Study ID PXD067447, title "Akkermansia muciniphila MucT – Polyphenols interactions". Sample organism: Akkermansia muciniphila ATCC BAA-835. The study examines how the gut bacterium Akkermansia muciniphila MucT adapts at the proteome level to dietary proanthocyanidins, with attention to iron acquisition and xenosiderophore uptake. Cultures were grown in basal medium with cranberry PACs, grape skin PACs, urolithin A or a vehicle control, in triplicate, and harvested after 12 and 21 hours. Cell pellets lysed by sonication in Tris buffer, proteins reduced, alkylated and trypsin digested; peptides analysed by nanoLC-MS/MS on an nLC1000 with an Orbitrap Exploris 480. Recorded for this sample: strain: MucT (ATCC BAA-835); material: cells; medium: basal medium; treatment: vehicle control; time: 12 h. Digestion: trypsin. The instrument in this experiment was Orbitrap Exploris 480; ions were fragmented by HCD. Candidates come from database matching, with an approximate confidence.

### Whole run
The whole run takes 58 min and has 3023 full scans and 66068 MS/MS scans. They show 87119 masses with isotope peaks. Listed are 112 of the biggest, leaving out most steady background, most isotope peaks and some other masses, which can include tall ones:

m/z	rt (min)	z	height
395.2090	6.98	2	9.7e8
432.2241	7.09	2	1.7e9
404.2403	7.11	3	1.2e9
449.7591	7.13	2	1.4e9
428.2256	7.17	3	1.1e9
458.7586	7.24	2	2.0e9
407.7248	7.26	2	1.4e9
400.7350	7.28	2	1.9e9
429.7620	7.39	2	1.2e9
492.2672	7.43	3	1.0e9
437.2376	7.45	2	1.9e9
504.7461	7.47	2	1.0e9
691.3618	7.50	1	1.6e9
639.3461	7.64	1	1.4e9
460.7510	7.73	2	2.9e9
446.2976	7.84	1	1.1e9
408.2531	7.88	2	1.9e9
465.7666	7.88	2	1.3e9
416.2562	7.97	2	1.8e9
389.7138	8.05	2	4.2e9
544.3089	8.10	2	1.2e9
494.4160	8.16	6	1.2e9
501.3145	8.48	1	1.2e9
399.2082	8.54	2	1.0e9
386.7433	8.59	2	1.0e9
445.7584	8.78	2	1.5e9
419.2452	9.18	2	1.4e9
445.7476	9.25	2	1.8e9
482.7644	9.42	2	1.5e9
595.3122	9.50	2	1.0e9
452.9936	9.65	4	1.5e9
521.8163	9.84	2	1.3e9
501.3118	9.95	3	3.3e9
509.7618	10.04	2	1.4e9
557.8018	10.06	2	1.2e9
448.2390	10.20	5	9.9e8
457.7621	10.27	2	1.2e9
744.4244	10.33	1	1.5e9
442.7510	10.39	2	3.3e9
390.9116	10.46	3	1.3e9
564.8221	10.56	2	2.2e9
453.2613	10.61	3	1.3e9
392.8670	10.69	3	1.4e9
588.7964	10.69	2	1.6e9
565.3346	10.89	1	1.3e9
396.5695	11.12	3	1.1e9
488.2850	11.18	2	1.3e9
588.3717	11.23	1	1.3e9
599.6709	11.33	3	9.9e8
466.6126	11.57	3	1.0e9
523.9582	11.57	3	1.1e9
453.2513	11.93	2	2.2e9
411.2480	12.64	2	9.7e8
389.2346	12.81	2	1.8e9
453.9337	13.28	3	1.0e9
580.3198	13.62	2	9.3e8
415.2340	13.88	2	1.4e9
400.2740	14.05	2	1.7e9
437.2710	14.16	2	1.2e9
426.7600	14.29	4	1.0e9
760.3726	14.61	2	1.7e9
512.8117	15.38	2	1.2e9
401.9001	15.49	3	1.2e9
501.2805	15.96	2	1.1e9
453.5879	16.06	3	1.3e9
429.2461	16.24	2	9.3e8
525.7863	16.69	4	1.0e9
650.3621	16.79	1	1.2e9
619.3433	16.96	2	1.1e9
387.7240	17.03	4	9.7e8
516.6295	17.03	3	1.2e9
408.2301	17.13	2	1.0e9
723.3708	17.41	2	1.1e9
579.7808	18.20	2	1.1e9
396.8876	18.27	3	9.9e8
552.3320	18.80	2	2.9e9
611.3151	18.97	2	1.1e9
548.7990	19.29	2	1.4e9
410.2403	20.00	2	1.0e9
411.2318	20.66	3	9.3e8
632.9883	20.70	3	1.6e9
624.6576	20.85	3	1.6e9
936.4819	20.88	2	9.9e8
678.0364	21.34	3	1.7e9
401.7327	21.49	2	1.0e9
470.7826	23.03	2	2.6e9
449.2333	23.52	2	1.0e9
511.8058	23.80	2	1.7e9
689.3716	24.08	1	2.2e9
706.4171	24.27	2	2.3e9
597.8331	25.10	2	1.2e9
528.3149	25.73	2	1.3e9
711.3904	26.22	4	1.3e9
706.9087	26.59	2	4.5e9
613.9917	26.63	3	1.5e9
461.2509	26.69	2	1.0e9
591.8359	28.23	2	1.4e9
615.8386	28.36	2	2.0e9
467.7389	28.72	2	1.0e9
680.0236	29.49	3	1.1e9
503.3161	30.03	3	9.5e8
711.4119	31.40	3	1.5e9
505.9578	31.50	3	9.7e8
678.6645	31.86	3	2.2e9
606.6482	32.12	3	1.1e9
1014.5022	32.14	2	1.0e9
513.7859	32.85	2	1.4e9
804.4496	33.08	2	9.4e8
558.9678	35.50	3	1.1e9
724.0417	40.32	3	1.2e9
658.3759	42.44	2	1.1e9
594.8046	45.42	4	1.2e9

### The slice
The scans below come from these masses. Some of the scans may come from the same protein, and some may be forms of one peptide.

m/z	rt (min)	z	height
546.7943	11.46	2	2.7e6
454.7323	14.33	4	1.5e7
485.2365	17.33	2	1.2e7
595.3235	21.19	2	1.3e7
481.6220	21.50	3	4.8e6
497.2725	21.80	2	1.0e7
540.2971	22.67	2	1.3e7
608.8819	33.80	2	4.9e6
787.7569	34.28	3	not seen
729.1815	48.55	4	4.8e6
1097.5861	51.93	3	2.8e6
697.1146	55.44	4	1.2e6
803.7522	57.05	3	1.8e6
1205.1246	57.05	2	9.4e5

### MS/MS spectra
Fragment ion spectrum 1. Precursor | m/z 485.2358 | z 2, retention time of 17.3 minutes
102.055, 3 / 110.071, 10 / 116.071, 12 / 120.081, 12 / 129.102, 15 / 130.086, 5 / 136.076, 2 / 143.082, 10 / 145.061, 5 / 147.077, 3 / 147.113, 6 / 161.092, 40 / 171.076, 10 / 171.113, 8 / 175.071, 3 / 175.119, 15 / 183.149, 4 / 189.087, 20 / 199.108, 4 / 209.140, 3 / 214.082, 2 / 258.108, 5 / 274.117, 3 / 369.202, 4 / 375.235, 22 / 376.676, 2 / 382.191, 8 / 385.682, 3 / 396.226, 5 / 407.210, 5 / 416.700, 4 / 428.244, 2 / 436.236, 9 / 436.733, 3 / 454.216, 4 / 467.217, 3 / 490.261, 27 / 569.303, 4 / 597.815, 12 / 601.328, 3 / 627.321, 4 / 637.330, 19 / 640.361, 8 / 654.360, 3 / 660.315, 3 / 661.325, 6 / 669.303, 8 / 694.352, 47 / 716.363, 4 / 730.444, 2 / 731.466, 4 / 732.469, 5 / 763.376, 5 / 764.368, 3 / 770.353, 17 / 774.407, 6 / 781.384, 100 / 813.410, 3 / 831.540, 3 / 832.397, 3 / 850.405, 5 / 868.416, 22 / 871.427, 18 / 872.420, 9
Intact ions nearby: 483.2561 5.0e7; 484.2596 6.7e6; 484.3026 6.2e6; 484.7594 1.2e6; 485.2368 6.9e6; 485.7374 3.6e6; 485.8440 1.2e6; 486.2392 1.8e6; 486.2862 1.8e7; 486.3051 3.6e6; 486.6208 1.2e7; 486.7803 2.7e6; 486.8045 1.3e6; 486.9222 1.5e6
Matched peaks:
781.384 → y7
694.352 → y6
161.092 → a2
490.261 → y4
868.416 → y8
375.235 → y3
189.087 → b2
637.330 → y5
175.119 → y1
120.081 → imm(F)
171.076 → b2-H2O
382.191 → y7-H2O 2+
763.376 → y7-H2O
145.061 → SG internal
258.108 → b3-H2O
850.405 → y8-H2O
147.077 → SS-CO internal
175.071 → SS internal
Suggested sequence: TSSGFDSIR
Estimated confidence: 99%
Other candidates: none
From: UvrABC system protein A (Amuc_2176, B2UPV5)

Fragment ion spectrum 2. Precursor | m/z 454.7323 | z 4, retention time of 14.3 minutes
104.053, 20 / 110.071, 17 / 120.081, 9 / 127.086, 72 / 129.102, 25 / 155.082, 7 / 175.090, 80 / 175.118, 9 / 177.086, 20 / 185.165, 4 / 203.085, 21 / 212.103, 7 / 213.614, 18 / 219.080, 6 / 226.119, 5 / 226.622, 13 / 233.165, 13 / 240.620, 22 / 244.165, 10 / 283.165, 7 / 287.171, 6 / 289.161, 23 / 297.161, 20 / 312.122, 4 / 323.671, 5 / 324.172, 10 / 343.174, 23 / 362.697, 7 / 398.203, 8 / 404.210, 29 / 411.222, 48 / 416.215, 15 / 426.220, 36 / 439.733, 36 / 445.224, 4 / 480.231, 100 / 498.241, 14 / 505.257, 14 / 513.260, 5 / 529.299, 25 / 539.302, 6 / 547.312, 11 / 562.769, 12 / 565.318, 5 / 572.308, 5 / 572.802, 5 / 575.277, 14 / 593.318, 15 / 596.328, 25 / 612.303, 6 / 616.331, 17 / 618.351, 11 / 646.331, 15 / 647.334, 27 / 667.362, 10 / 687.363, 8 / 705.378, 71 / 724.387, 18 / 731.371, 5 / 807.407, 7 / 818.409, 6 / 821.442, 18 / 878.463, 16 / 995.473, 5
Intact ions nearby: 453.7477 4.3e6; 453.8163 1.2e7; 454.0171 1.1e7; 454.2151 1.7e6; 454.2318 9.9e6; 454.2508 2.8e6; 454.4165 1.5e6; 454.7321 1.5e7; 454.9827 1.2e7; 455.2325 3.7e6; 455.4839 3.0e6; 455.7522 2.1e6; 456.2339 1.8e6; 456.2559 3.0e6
Matched peaks:
480.231 → b4
127.086 → GP-CO internal
411.222 → y9 2+
439.733 → y10 2+
426.220 → y4
404.210 → b7 2+
596.328 → y6
289.161 → y3
343.174 → b3
240.620 → b4 2+
297.161 → b5 2+
104.053 → imm(M)
213.614 → y4 2+
821.442 → y9
724.387 → y8
110.071 → imm(H)
878.463 → y10
593.318 → b5
505.257 → y11 2+
498.241 → b9 2+
575.277 → b11 2+
562.769 → y12 2+
667.362 → y7
175.118 → y1
155.082 → GP internal
362.697 → y8 2+
807.407 → b7
212.103 → GPG internal
539.302 → y5
612.303 → y13 2+
995.473 → b9
226.119 → PGA internal
565.318 → a5
Suggested sequence: RADHIVDMGPGAGIHGGR
Estimated confidence: 99%
Other candidates: none
From: UvrABC system protein A (Amuc_2176, B2UPV5)

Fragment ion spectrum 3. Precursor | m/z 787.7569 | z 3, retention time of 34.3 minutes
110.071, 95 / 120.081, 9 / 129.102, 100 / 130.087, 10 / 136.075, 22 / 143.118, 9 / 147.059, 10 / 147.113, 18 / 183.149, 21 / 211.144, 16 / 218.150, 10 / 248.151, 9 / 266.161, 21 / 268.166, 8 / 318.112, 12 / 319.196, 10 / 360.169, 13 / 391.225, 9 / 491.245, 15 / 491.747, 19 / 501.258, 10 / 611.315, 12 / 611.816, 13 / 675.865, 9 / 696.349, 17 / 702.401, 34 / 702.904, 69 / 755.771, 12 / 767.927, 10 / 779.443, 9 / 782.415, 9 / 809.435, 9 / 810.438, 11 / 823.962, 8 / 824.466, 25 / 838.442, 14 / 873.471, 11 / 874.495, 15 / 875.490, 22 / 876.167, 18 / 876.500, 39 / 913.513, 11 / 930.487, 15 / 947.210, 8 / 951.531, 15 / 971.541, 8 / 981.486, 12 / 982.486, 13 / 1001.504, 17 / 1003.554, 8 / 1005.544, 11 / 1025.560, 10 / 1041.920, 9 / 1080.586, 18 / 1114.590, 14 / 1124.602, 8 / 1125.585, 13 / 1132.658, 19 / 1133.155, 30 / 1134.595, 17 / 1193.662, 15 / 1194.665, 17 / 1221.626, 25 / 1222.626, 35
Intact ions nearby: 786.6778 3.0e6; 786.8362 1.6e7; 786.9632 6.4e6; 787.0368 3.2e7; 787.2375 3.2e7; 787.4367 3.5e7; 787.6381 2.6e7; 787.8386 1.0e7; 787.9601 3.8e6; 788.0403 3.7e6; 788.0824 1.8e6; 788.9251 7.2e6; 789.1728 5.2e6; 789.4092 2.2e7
Matched peaks:
110.071 → imm(H)
876.500 → y8
136.075 → imm(Y)
1134.595 → y10
1001.504 → b9
838.442 → b8
1114.590 → b10
1005.544 → y9
810.438 → y14-NH3 2+
501.258 → b9 2+
779.443 → y7
268.166 → LPG internal
Suggested sequence: GRELPGDLYLIEEPSIGLHPR
Estimated confidence: 90%
Other candidates: none
From: UvrABC system protein A (Amuc_2176, B2UPV5)

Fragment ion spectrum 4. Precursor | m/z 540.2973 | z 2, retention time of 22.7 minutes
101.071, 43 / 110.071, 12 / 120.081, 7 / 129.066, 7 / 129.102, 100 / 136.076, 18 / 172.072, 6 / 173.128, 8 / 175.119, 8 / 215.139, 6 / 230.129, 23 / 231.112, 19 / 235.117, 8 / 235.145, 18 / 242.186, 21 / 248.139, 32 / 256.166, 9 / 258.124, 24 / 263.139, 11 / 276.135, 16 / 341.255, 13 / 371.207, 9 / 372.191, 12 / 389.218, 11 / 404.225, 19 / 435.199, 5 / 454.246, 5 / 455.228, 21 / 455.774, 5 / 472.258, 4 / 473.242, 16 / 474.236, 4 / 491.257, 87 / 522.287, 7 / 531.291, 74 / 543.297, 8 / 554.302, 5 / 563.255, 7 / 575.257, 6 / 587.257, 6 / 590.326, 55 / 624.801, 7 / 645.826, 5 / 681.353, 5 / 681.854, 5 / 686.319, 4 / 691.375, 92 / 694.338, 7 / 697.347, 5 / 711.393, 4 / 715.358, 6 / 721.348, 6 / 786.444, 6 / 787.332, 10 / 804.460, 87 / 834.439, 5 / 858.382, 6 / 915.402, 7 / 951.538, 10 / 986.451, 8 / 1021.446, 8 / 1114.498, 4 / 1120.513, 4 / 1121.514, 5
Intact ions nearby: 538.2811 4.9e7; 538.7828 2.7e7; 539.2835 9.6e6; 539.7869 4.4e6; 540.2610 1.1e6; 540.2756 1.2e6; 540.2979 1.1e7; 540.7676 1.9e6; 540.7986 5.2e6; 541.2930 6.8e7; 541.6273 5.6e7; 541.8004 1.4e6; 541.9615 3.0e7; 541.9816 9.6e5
Matched peaks:
691.375 → y7
804.460 → y8
491.257 → y5
531.291 → parent-H2O 2+
590.326 → y6
101.071 → a1
248.139 → a2
258.124 → b2-H2O
404.225 → y4
473.242 → b4-NH3
276.135 → b2
372.191 → b3-NH3
389.218 → b3
371.207 → b3-H2O
175.119 → y1
129.066 → GA internal
120.081 → imm(F)
786.444 → y8-H2O
215.139 → LT internal
474.236 → y5-NH3
472.258 → b4-H2O
Suggested sequence: QFLTVSGATR
Estimated confidence: 99%
Other candidates: none
From: UvrABC system protein A (Amuc_2176, B2UPV5)

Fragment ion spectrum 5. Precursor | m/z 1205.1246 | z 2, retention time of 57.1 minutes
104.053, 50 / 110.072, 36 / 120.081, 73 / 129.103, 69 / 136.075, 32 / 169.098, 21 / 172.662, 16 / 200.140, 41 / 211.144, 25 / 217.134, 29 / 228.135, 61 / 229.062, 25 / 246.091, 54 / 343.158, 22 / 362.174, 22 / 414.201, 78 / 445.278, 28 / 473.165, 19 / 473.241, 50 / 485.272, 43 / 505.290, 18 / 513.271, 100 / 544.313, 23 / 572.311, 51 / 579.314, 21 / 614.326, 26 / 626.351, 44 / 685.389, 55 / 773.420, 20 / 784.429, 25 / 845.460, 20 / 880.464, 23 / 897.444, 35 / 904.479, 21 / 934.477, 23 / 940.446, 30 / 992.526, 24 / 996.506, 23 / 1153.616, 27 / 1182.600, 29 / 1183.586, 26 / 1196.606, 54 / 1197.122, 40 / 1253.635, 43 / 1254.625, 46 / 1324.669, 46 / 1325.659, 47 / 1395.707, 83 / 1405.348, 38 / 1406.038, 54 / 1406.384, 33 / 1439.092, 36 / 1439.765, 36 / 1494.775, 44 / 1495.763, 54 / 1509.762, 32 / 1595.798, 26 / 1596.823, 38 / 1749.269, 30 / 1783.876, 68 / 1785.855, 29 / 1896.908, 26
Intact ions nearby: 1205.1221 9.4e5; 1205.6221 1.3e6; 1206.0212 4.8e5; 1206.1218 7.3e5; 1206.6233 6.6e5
Matched peaks:
513.271 → b5
1395.707 → y14
414.201 → b4
120.081 → imm(F)
129.103 → y1-H2O
1783.876 → y18
228.135 → b2
1196.606 → parent-NH3 2+
104.053 → imm(M)
1324.669 → y13
626.351 → b6
1494.775 → y15
485.272 → a5
1253.635 → y12
200.140 → a2
897.444 → b9-H2O
940.446 → y9
1182.600 → y11
1595.798 → y16
996.506 → b10-H2O
Suggested sequence: NIADVLGMTVAAALECFSAEKGAK
Estimated confidence: 90%
Other candidates: none
From: UvrABC system protein A (Amuc_2176, B2UPV5)

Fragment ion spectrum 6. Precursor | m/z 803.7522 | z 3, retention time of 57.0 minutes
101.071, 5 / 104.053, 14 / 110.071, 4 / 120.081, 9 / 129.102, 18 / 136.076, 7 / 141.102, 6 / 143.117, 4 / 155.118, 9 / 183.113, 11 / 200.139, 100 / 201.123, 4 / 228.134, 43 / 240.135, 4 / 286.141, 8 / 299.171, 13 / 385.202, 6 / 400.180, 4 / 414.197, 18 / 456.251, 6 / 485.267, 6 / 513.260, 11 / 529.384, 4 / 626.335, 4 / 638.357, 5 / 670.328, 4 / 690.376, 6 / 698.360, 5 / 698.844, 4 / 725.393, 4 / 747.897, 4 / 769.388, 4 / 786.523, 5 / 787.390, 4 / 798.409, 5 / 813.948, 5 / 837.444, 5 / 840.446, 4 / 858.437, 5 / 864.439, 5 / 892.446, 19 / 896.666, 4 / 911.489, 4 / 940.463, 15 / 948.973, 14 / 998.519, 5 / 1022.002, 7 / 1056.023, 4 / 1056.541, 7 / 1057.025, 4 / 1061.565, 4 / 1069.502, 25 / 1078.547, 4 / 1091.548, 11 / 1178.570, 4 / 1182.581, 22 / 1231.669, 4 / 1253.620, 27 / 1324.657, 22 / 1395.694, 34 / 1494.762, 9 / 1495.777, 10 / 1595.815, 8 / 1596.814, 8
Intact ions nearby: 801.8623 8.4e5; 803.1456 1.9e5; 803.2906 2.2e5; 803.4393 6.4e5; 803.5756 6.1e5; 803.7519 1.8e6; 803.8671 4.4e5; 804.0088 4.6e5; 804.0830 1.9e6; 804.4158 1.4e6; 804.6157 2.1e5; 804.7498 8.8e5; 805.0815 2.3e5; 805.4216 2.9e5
Same neutral mass as scan 5, in a different charge state and at about the same time. The peaks in common include scan 5's b5, y9, y11, y12, y13, y14, y15 and y16.
Matched peaks:
200.139 → a2
228.134 → b2
1395.694 → y14
1253.620 → y12
1069.502 → y10
1324.657 → y13
1182.581 → y11
892.446 → y18 2+
414.197 → b4
129.102 → y1-H2O
940.463 → y9
104.053 → imm(M)
948.973 → y19 2+
299.171 → b3
513.260 → b5
1091.548 → y22 2+
1495.777 → y15 M+1
1494.762 → y15
120.081 → imm(F)
286.141 → ADV internal
1596.814 → y16 M+1
1595.815 → y16
690.376 → y7
698.360 → y14 2+
998.519 → y20 2+
798.409 → y16 2+
837.444 → y8
201.123 → y2-NH3
1056.023 → y21 2+
747.897 → y15 2+
Suggested sequence: NIADVLGMTVAAALECFSAEKGAK
Estimated confidence: 90%
Other candidates: none
From: UvrABC system protein A (Amuc_2176, B2UPV5)

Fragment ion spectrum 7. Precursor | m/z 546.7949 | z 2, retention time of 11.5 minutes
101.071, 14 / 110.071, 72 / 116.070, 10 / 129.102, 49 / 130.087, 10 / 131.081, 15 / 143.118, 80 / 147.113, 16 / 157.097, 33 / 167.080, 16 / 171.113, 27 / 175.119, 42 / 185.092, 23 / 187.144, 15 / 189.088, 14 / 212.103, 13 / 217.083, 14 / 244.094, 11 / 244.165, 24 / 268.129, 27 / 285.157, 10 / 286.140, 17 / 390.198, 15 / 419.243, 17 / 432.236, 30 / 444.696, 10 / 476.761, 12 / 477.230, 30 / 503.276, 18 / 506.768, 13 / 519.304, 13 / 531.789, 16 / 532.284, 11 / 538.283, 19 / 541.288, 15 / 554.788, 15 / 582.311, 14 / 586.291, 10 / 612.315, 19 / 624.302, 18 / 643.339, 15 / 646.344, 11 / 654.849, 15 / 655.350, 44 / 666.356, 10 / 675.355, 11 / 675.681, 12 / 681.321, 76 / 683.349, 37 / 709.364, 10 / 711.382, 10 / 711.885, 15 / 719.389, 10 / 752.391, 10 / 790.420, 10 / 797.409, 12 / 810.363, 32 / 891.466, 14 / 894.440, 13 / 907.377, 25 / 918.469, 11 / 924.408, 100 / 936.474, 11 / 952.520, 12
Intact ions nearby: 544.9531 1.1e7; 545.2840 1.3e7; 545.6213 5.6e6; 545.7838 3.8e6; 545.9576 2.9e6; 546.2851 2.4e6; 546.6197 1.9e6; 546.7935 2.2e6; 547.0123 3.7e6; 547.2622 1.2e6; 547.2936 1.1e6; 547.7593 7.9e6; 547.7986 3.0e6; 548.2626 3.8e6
Matched peaks:
175.119 → y1
157.097 → a2
268.129 → b3-H2O
185.092 → b2
538.283 → parent-NH3 2+
503.276 → y8 2+
286.140 → b3
167.080 → b2-H2O
891.466 → y7-NH3
918.469 → b8
790.420 → y6-NH3
719.389 → y5-NH3
Suggested sequence: SPTAEYIRR
Estimated confidence: 95%
Other candidates: none
From: UvrABC system protein A (Amuc_2176, B2UPV5)
Likely interfering peptide: AVNEGFSGGEK (2+, m/z 547.76): y1 147.113, b2 171.113, b3 285.157, y4 390.198, y5 477.230, y6 624.302, y7 681.321, y8 810.363, y9 924.408

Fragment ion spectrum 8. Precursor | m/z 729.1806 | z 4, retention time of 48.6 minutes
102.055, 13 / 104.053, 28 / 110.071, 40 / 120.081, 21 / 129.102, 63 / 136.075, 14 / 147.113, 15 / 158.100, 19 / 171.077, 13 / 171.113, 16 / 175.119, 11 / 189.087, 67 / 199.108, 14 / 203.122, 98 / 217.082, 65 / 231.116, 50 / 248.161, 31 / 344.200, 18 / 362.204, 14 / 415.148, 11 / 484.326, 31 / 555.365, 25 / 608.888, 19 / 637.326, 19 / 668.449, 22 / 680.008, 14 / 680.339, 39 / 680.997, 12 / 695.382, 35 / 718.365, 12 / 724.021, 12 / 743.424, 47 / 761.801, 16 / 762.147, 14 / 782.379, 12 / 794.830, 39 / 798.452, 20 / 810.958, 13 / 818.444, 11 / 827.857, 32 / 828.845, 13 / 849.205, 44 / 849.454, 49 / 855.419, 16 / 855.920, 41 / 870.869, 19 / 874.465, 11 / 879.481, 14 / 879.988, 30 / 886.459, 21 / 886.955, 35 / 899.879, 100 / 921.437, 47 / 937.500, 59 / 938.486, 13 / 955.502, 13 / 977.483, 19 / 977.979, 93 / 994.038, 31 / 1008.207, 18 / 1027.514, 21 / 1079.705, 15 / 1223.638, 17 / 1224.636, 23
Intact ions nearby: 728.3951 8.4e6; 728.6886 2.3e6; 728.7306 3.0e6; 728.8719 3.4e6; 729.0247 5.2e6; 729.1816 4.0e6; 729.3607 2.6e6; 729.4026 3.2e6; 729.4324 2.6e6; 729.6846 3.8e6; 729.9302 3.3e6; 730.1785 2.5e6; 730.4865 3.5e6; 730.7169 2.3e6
Matched peaks:
899.879 → y25 3+
189.087 → a2
217.082 → b2
937.500 → b17-H2O 2+
110.071 → imm(H)
794.830 → y22 3+
827.857 → y23 3+
484.326 → y4
555.365 → y5
668.449 → y6
870.869 → y24 3+
608.888 → y12 2+
761.801 → y21 3+
855.419 → b8-H2O
1079.705 → y11
102.055 → imm(E)
175.119 → y1
415.148 → b4-H2O
Suggested sequence: SESEVVELVARELKKHGGLALLAPLVR
Estimated confidence: 90%
Other candidates: none
From: UvrABC system protein A (Amuc_2176, B2UPV5)

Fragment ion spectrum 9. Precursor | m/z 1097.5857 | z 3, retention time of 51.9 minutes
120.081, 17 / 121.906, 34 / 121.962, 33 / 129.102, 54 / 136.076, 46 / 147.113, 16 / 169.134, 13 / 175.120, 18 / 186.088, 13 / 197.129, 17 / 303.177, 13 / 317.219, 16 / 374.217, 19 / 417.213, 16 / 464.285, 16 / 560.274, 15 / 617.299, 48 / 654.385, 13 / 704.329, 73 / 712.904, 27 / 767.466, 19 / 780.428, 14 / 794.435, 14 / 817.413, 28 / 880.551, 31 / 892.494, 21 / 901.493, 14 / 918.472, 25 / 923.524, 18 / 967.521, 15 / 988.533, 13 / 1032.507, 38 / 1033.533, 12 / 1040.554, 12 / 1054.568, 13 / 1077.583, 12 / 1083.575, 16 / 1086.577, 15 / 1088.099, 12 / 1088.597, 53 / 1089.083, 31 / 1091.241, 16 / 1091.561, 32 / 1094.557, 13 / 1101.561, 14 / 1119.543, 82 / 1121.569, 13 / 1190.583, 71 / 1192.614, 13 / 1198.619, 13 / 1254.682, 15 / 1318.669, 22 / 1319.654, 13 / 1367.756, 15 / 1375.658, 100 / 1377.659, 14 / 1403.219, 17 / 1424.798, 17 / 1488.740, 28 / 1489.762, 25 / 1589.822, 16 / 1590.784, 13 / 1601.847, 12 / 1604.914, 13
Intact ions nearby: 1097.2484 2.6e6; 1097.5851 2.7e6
Matched peaks:
1375.658 → y14
1119.543 → y11
704.329 → y7
1190.583 → y12
617.299 → y6
136.076 → imm(Y)
1032.507 → y10
1091.561 → parent-NH3 3+
880.551 → b8
817.413 → y8
1488.740 → y15
712.904 → b14 2+
918.472 → y9
1318.669 → y26 2+
892.494 → b17-H2O 2+
374.217 → y3
767.466 → b7
175.120 → y1
1424.798 → b14
1091.241 → parent-H2O 3+
1254.682 → b12
1367.756 → b13
560.274 → y5
794.435 → b15 2+
901.493 → b17 2+
303.177 → y2
654.385 → b6
186.088 → GQ internal
1077.583 → b21-NH3 2+
Suggested sequence: ISDPLKLLSETGLGYLTLGQASNTLSGGEAQR isolated at M+1
Estimated confidence: 99%
Other candidates: none
From: UvrABC system protein A (Amuc_2176, B2UPV5)

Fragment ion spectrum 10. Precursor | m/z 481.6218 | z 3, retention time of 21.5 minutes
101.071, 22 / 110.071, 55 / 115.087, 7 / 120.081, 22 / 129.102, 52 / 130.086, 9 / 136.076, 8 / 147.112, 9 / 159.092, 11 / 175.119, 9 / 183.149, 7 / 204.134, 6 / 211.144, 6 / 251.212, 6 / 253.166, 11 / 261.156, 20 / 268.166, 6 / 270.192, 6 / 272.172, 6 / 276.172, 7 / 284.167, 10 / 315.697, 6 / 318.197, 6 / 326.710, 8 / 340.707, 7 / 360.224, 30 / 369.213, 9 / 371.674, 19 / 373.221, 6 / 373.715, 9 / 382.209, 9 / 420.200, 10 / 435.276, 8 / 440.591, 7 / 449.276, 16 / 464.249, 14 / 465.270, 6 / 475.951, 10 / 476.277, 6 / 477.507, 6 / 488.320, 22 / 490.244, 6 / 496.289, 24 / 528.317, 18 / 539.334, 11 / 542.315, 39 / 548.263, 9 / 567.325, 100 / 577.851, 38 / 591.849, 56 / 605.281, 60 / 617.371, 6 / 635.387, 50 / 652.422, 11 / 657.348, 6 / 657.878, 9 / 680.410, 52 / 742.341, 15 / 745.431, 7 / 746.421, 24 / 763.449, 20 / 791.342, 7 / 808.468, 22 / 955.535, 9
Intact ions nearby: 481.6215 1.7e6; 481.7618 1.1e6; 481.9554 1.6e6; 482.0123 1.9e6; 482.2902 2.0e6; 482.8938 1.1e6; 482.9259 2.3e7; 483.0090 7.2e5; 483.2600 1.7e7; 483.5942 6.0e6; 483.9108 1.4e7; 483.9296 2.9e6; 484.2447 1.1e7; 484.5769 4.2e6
Matched peaks:
567.325 → b5
591.849 → b10 2+
129.102 → y1-H2O
680.410 → b6
635.387 → y6
542.315 → b9 2+
360.224 → y4
746.421 → y7-NH3
496.289 → b4
120.081 → imm(F)
488.320 → y5
808.468 → b7
101.071 → imm(Q)
763.449 → y7
261.156 → y3
253.166 → b2-NH3
539.334 → a5
284.167 → b5 2+
475.951 → parent-NH3 3+
175.119 → b3-H2O 2+
373.715 → y7-NH3 2+
955.535 → b8
130.086 → y1-NH3
147.112 → y1
340.707 → b6 2+
276.172 → FK internal
270.192 → b2
318.197 → y6 2+
204.134 → y2
Suggested sequence: LRPEALQFKVGGK
Estimated confidence: 99%
Other candidates: none
From: UvrABC system protein A (Amuc_2176, B2UPV5)

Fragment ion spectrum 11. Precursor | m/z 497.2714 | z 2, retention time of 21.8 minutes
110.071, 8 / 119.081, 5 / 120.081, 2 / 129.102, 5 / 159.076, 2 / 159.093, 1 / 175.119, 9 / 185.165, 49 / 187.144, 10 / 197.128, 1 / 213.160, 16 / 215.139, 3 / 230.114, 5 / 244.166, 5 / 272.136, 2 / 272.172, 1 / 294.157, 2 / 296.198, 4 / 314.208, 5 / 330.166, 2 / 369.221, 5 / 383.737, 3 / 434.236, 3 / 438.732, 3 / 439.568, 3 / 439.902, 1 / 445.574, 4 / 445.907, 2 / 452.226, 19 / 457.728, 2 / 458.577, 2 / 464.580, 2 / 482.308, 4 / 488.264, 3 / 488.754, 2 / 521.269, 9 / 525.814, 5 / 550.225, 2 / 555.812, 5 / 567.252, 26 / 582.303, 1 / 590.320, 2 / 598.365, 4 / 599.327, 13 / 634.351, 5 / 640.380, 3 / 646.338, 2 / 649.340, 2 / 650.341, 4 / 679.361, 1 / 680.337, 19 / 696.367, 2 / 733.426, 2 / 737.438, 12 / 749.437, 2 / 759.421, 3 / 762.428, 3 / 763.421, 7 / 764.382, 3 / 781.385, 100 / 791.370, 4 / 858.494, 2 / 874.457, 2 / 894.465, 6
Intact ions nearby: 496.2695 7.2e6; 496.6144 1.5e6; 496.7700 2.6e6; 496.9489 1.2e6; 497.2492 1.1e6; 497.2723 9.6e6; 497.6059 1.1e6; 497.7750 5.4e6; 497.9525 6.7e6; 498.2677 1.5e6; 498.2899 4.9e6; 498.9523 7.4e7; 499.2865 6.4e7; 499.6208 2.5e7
Matched peaks:
781.385 → y6
185.165 → a2
567.252 → y4
452.226 → y3
680.337 → y5
213.160 → b2
187.144 → IT-CO internal
175.119 → y1
894.465 → y7
314.208 → b3
296.198 → b3-H2O
215.139 → IT internal
438.732 → y7-H2O 2+
488.264 → parent-H2O 2+
272.136 → y2-NH3
550.225 → y4-NH3
330.166 → TID internal
488.754 → parent-NH3 2+
197.128 → IT-H2O internal
Suggested sequence: VITIDYNR
Estimated confidence: 99%
Other candidates: none
From: UvrABC system protein A (Amuc_2176, B2UPV5)
Likely interfering peptide: TTDKTVLVLSSATR (3+, m/z 497.95): y4 434.236, y5 521.269, y6 634.351, b6 646.338, y7 733.426, b7 759.421, b8 858.494

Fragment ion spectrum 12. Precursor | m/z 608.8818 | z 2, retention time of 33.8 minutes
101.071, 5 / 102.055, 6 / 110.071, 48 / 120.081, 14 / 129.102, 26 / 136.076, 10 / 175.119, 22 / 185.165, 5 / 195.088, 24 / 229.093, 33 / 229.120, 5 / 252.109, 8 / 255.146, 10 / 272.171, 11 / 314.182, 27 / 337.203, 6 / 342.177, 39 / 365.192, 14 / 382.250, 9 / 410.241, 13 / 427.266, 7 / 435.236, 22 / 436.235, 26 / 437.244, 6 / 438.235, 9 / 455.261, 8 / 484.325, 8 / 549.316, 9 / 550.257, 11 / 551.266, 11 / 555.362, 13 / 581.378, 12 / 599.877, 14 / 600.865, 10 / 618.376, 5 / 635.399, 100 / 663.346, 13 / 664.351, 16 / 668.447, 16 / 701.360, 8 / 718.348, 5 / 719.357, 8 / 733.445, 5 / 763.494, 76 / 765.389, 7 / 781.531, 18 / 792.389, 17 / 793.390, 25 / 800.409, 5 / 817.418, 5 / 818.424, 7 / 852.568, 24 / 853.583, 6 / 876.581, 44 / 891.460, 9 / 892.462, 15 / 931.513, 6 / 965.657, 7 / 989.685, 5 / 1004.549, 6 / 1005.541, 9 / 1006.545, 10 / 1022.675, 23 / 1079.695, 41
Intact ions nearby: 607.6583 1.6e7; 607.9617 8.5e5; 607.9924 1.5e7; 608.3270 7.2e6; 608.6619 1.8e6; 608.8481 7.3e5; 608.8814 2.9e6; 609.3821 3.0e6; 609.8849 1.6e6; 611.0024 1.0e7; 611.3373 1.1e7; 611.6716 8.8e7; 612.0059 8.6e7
Relative to scan 8, this peptide measures about 1696.94 Da lighter. The peaks in common include that scan's y1, y4, y5, y6 and y11.
Matched peaks:
110.071 → imm(H)
1079.695 → y11
436.235 → b5
195.088 → b2
852.568 → y8
1022.675 → y10
175.119 → y1
781.531 → y7
668.447 → y6
599.877 → parent-H2O 2+
365.192 → b4
555.362 → y5
549.316 → b6
252.109 → b3
484.325 → y4
965.657 → y9
Suggested sequence: HGGLALLAPLVR
Estimated confidence: 99%
Other candidates: none
From: UvrABC system protein A (Amuc_2176, B2UPV5)
Likely interfering peptide: EAQKNFVLVELDYPR (3+, m/z 607.66): y2 272.171, y3 435.236, y5 663.346, y6 792.389, b7 817.418, y7 891.460, y8 1004.549

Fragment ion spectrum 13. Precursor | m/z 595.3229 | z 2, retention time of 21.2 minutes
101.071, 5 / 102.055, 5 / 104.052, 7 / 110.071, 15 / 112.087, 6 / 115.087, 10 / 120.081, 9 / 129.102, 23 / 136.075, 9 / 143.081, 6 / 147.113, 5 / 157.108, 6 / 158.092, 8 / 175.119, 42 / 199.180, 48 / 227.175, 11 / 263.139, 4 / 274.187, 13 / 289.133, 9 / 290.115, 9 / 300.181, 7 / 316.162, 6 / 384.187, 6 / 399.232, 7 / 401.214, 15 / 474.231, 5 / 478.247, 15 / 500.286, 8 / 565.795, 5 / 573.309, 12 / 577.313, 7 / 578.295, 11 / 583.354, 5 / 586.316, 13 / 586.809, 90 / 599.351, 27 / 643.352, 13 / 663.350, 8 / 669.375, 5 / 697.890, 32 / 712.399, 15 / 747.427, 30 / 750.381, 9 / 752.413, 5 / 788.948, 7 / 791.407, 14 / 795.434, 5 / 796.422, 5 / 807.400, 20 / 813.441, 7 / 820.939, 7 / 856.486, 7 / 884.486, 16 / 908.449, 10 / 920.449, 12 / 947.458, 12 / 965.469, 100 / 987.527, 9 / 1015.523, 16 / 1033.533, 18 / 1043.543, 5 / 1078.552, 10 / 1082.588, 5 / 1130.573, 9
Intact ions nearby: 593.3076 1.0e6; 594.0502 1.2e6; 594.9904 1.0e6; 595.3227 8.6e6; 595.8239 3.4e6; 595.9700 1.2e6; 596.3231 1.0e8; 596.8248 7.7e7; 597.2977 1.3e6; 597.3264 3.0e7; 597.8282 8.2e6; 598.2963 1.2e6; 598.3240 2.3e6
Matched peaks:
586.809 → parent-NH3 2+
175.119 → y1
1033.533 → y9
1015.523 → b9
884.486 → b8
712.399 → b6
478.247 → y4
791.407 → y7
586.316 → parent-H2O 2+
920.449 → y8
289.133 → y2-NH3
987.527 → a9
158.092 → y1-NH3
399.232 → b3
104.052 → imm(M)
813.441 → b7
856.486 → a8
112.087 → imm(R-NH3)
157.108 → y1-H2O
102.055 → imm(E)
795.434 → b7-H2O
796.422 → b7-NH3
583.354 → b5
Suggested sequence: RLEALETAMR
Estimated confidence: 99%
Other candidates: none
From: UvrABC system protein A (Amuc_2176, B2UPV5)

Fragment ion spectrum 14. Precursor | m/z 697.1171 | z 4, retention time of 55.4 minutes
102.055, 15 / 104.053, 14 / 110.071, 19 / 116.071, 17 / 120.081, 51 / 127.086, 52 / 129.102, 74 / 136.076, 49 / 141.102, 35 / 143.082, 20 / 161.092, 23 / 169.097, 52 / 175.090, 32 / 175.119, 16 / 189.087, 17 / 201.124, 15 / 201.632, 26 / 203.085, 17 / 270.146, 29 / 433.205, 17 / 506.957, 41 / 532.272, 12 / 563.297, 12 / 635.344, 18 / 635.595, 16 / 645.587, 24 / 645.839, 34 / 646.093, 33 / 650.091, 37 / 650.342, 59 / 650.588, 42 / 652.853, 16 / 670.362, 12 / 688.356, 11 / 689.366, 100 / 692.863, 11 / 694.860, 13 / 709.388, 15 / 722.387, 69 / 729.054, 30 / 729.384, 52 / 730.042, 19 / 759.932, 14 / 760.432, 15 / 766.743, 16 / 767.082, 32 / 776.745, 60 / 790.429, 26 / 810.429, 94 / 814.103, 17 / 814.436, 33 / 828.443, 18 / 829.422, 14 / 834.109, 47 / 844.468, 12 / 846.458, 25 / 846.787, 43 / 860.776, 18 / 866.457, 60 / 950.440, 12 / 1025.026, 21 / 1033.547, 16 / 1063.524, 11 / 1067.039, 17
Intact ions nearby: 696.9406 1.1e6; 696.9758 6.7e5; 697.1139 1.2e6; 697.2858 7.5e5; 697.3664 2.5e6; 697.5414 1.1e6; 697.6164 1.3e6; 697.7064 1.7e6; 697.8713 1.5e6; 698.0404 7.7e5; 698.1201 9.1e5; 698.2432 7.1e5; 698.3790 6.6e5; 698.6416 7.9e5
Matched peaks:
689.366 → y6
810.429 → y21 3+
722.387 → y19 3+
866.457 → y23 3+
776.745 → y20 3+
650.342 → y23 4+ M+1
120.081 → imm(F)
136.076 → imm(Y)
834.109 → y22 3+
650.588 → y23 4+ M+2
506.957 → y13 3+
650.091 → y23 4+
270.146 → TPA internal
201.632 → y3 2+
161.092 → a2
1025.026 → y18-NH3 2+
189.087 → b2
175.119 → y1
1033.547 → y18 2+
760.432 → y13 2+ M+1
759.932 → y13 2+
670.362 → y17 3+
692.863 → parent-NH3 4+
Suggested sequence: STPATYVGFLDDIRTLFAQTADARR
Estimated confidence: 80%
Other candidates: none
From: UvrABC system protein A (Amuc_2176, B2UPV5), if the peptide is right

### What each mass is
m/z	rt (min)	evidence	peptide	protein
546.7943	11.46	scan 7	SPTAEYIRR	UvrABC system protein A (B2UPV5)
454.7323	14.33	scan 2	RADHIVDMGPGAGIHGGR	UvrABC system protein A (B2UPV5)
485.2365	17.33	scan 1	TSSGFDSIR	UvrABC system protein A (B2UPV5)
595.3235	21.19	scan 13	RLEALETAMR	UvrABC system protein A (B2UPV5)
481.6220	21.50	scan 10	LRPEALQFKVGGK	UvrABC system protein A (B2UPV5)
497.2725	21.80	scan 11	VITIDYNR	UvrABC system protein A (B2UPV5)
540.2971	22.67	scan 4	QFLTVSGATR	UvrABC system protein A (B2UPV5)
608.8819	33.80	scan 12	HGGLALLAPLVR	UvrABC system protein A (B2UPV5)
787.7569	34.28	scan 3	GRELPGDLYLIEEPSIGLHPR	UvrABC system protein A (B2UPV5)
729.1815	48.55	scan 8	SESEVVELVARELKKHGGLALLAPLVR	UvrABC system protein A (B2UPV5)
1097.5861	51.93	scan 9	ISDPLKLLSETGLGYLTLGQASNTLSGGEAQR isolated at M+1	UvrABC system protein A (B2UPV5)
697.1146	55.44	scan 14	STPATYVGFLDDIRTLFAQTADARR (uncertain)	UvrABC system protein A (B2UPV5), if the peptide is right
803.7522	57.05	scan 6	NIADVLGMTVAAALECFSAEKGAK	UvrABC system protein A (B2UPV5)
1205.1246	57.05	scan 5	NIADVLGMTVAAALECFSAEKGAK	UvrABC system protein A (B2UPV5)

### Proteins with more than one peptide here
- Scans 1, 2, 3, 4, 5, 6, 7, 8, 9, 10, 11, 12 and 13: 12 peptides of UvrABC system protein A (Amuc_2176, B2UPV5). These scans cover residues 222-231, 286-293, 408-420, 604-613, 777-800, 1096-1122, 1433-1450, 1560-1568, 1691-1722, 1743-1763 and 1826-1834 of its 1840 residues. Scan 14 may belong here too.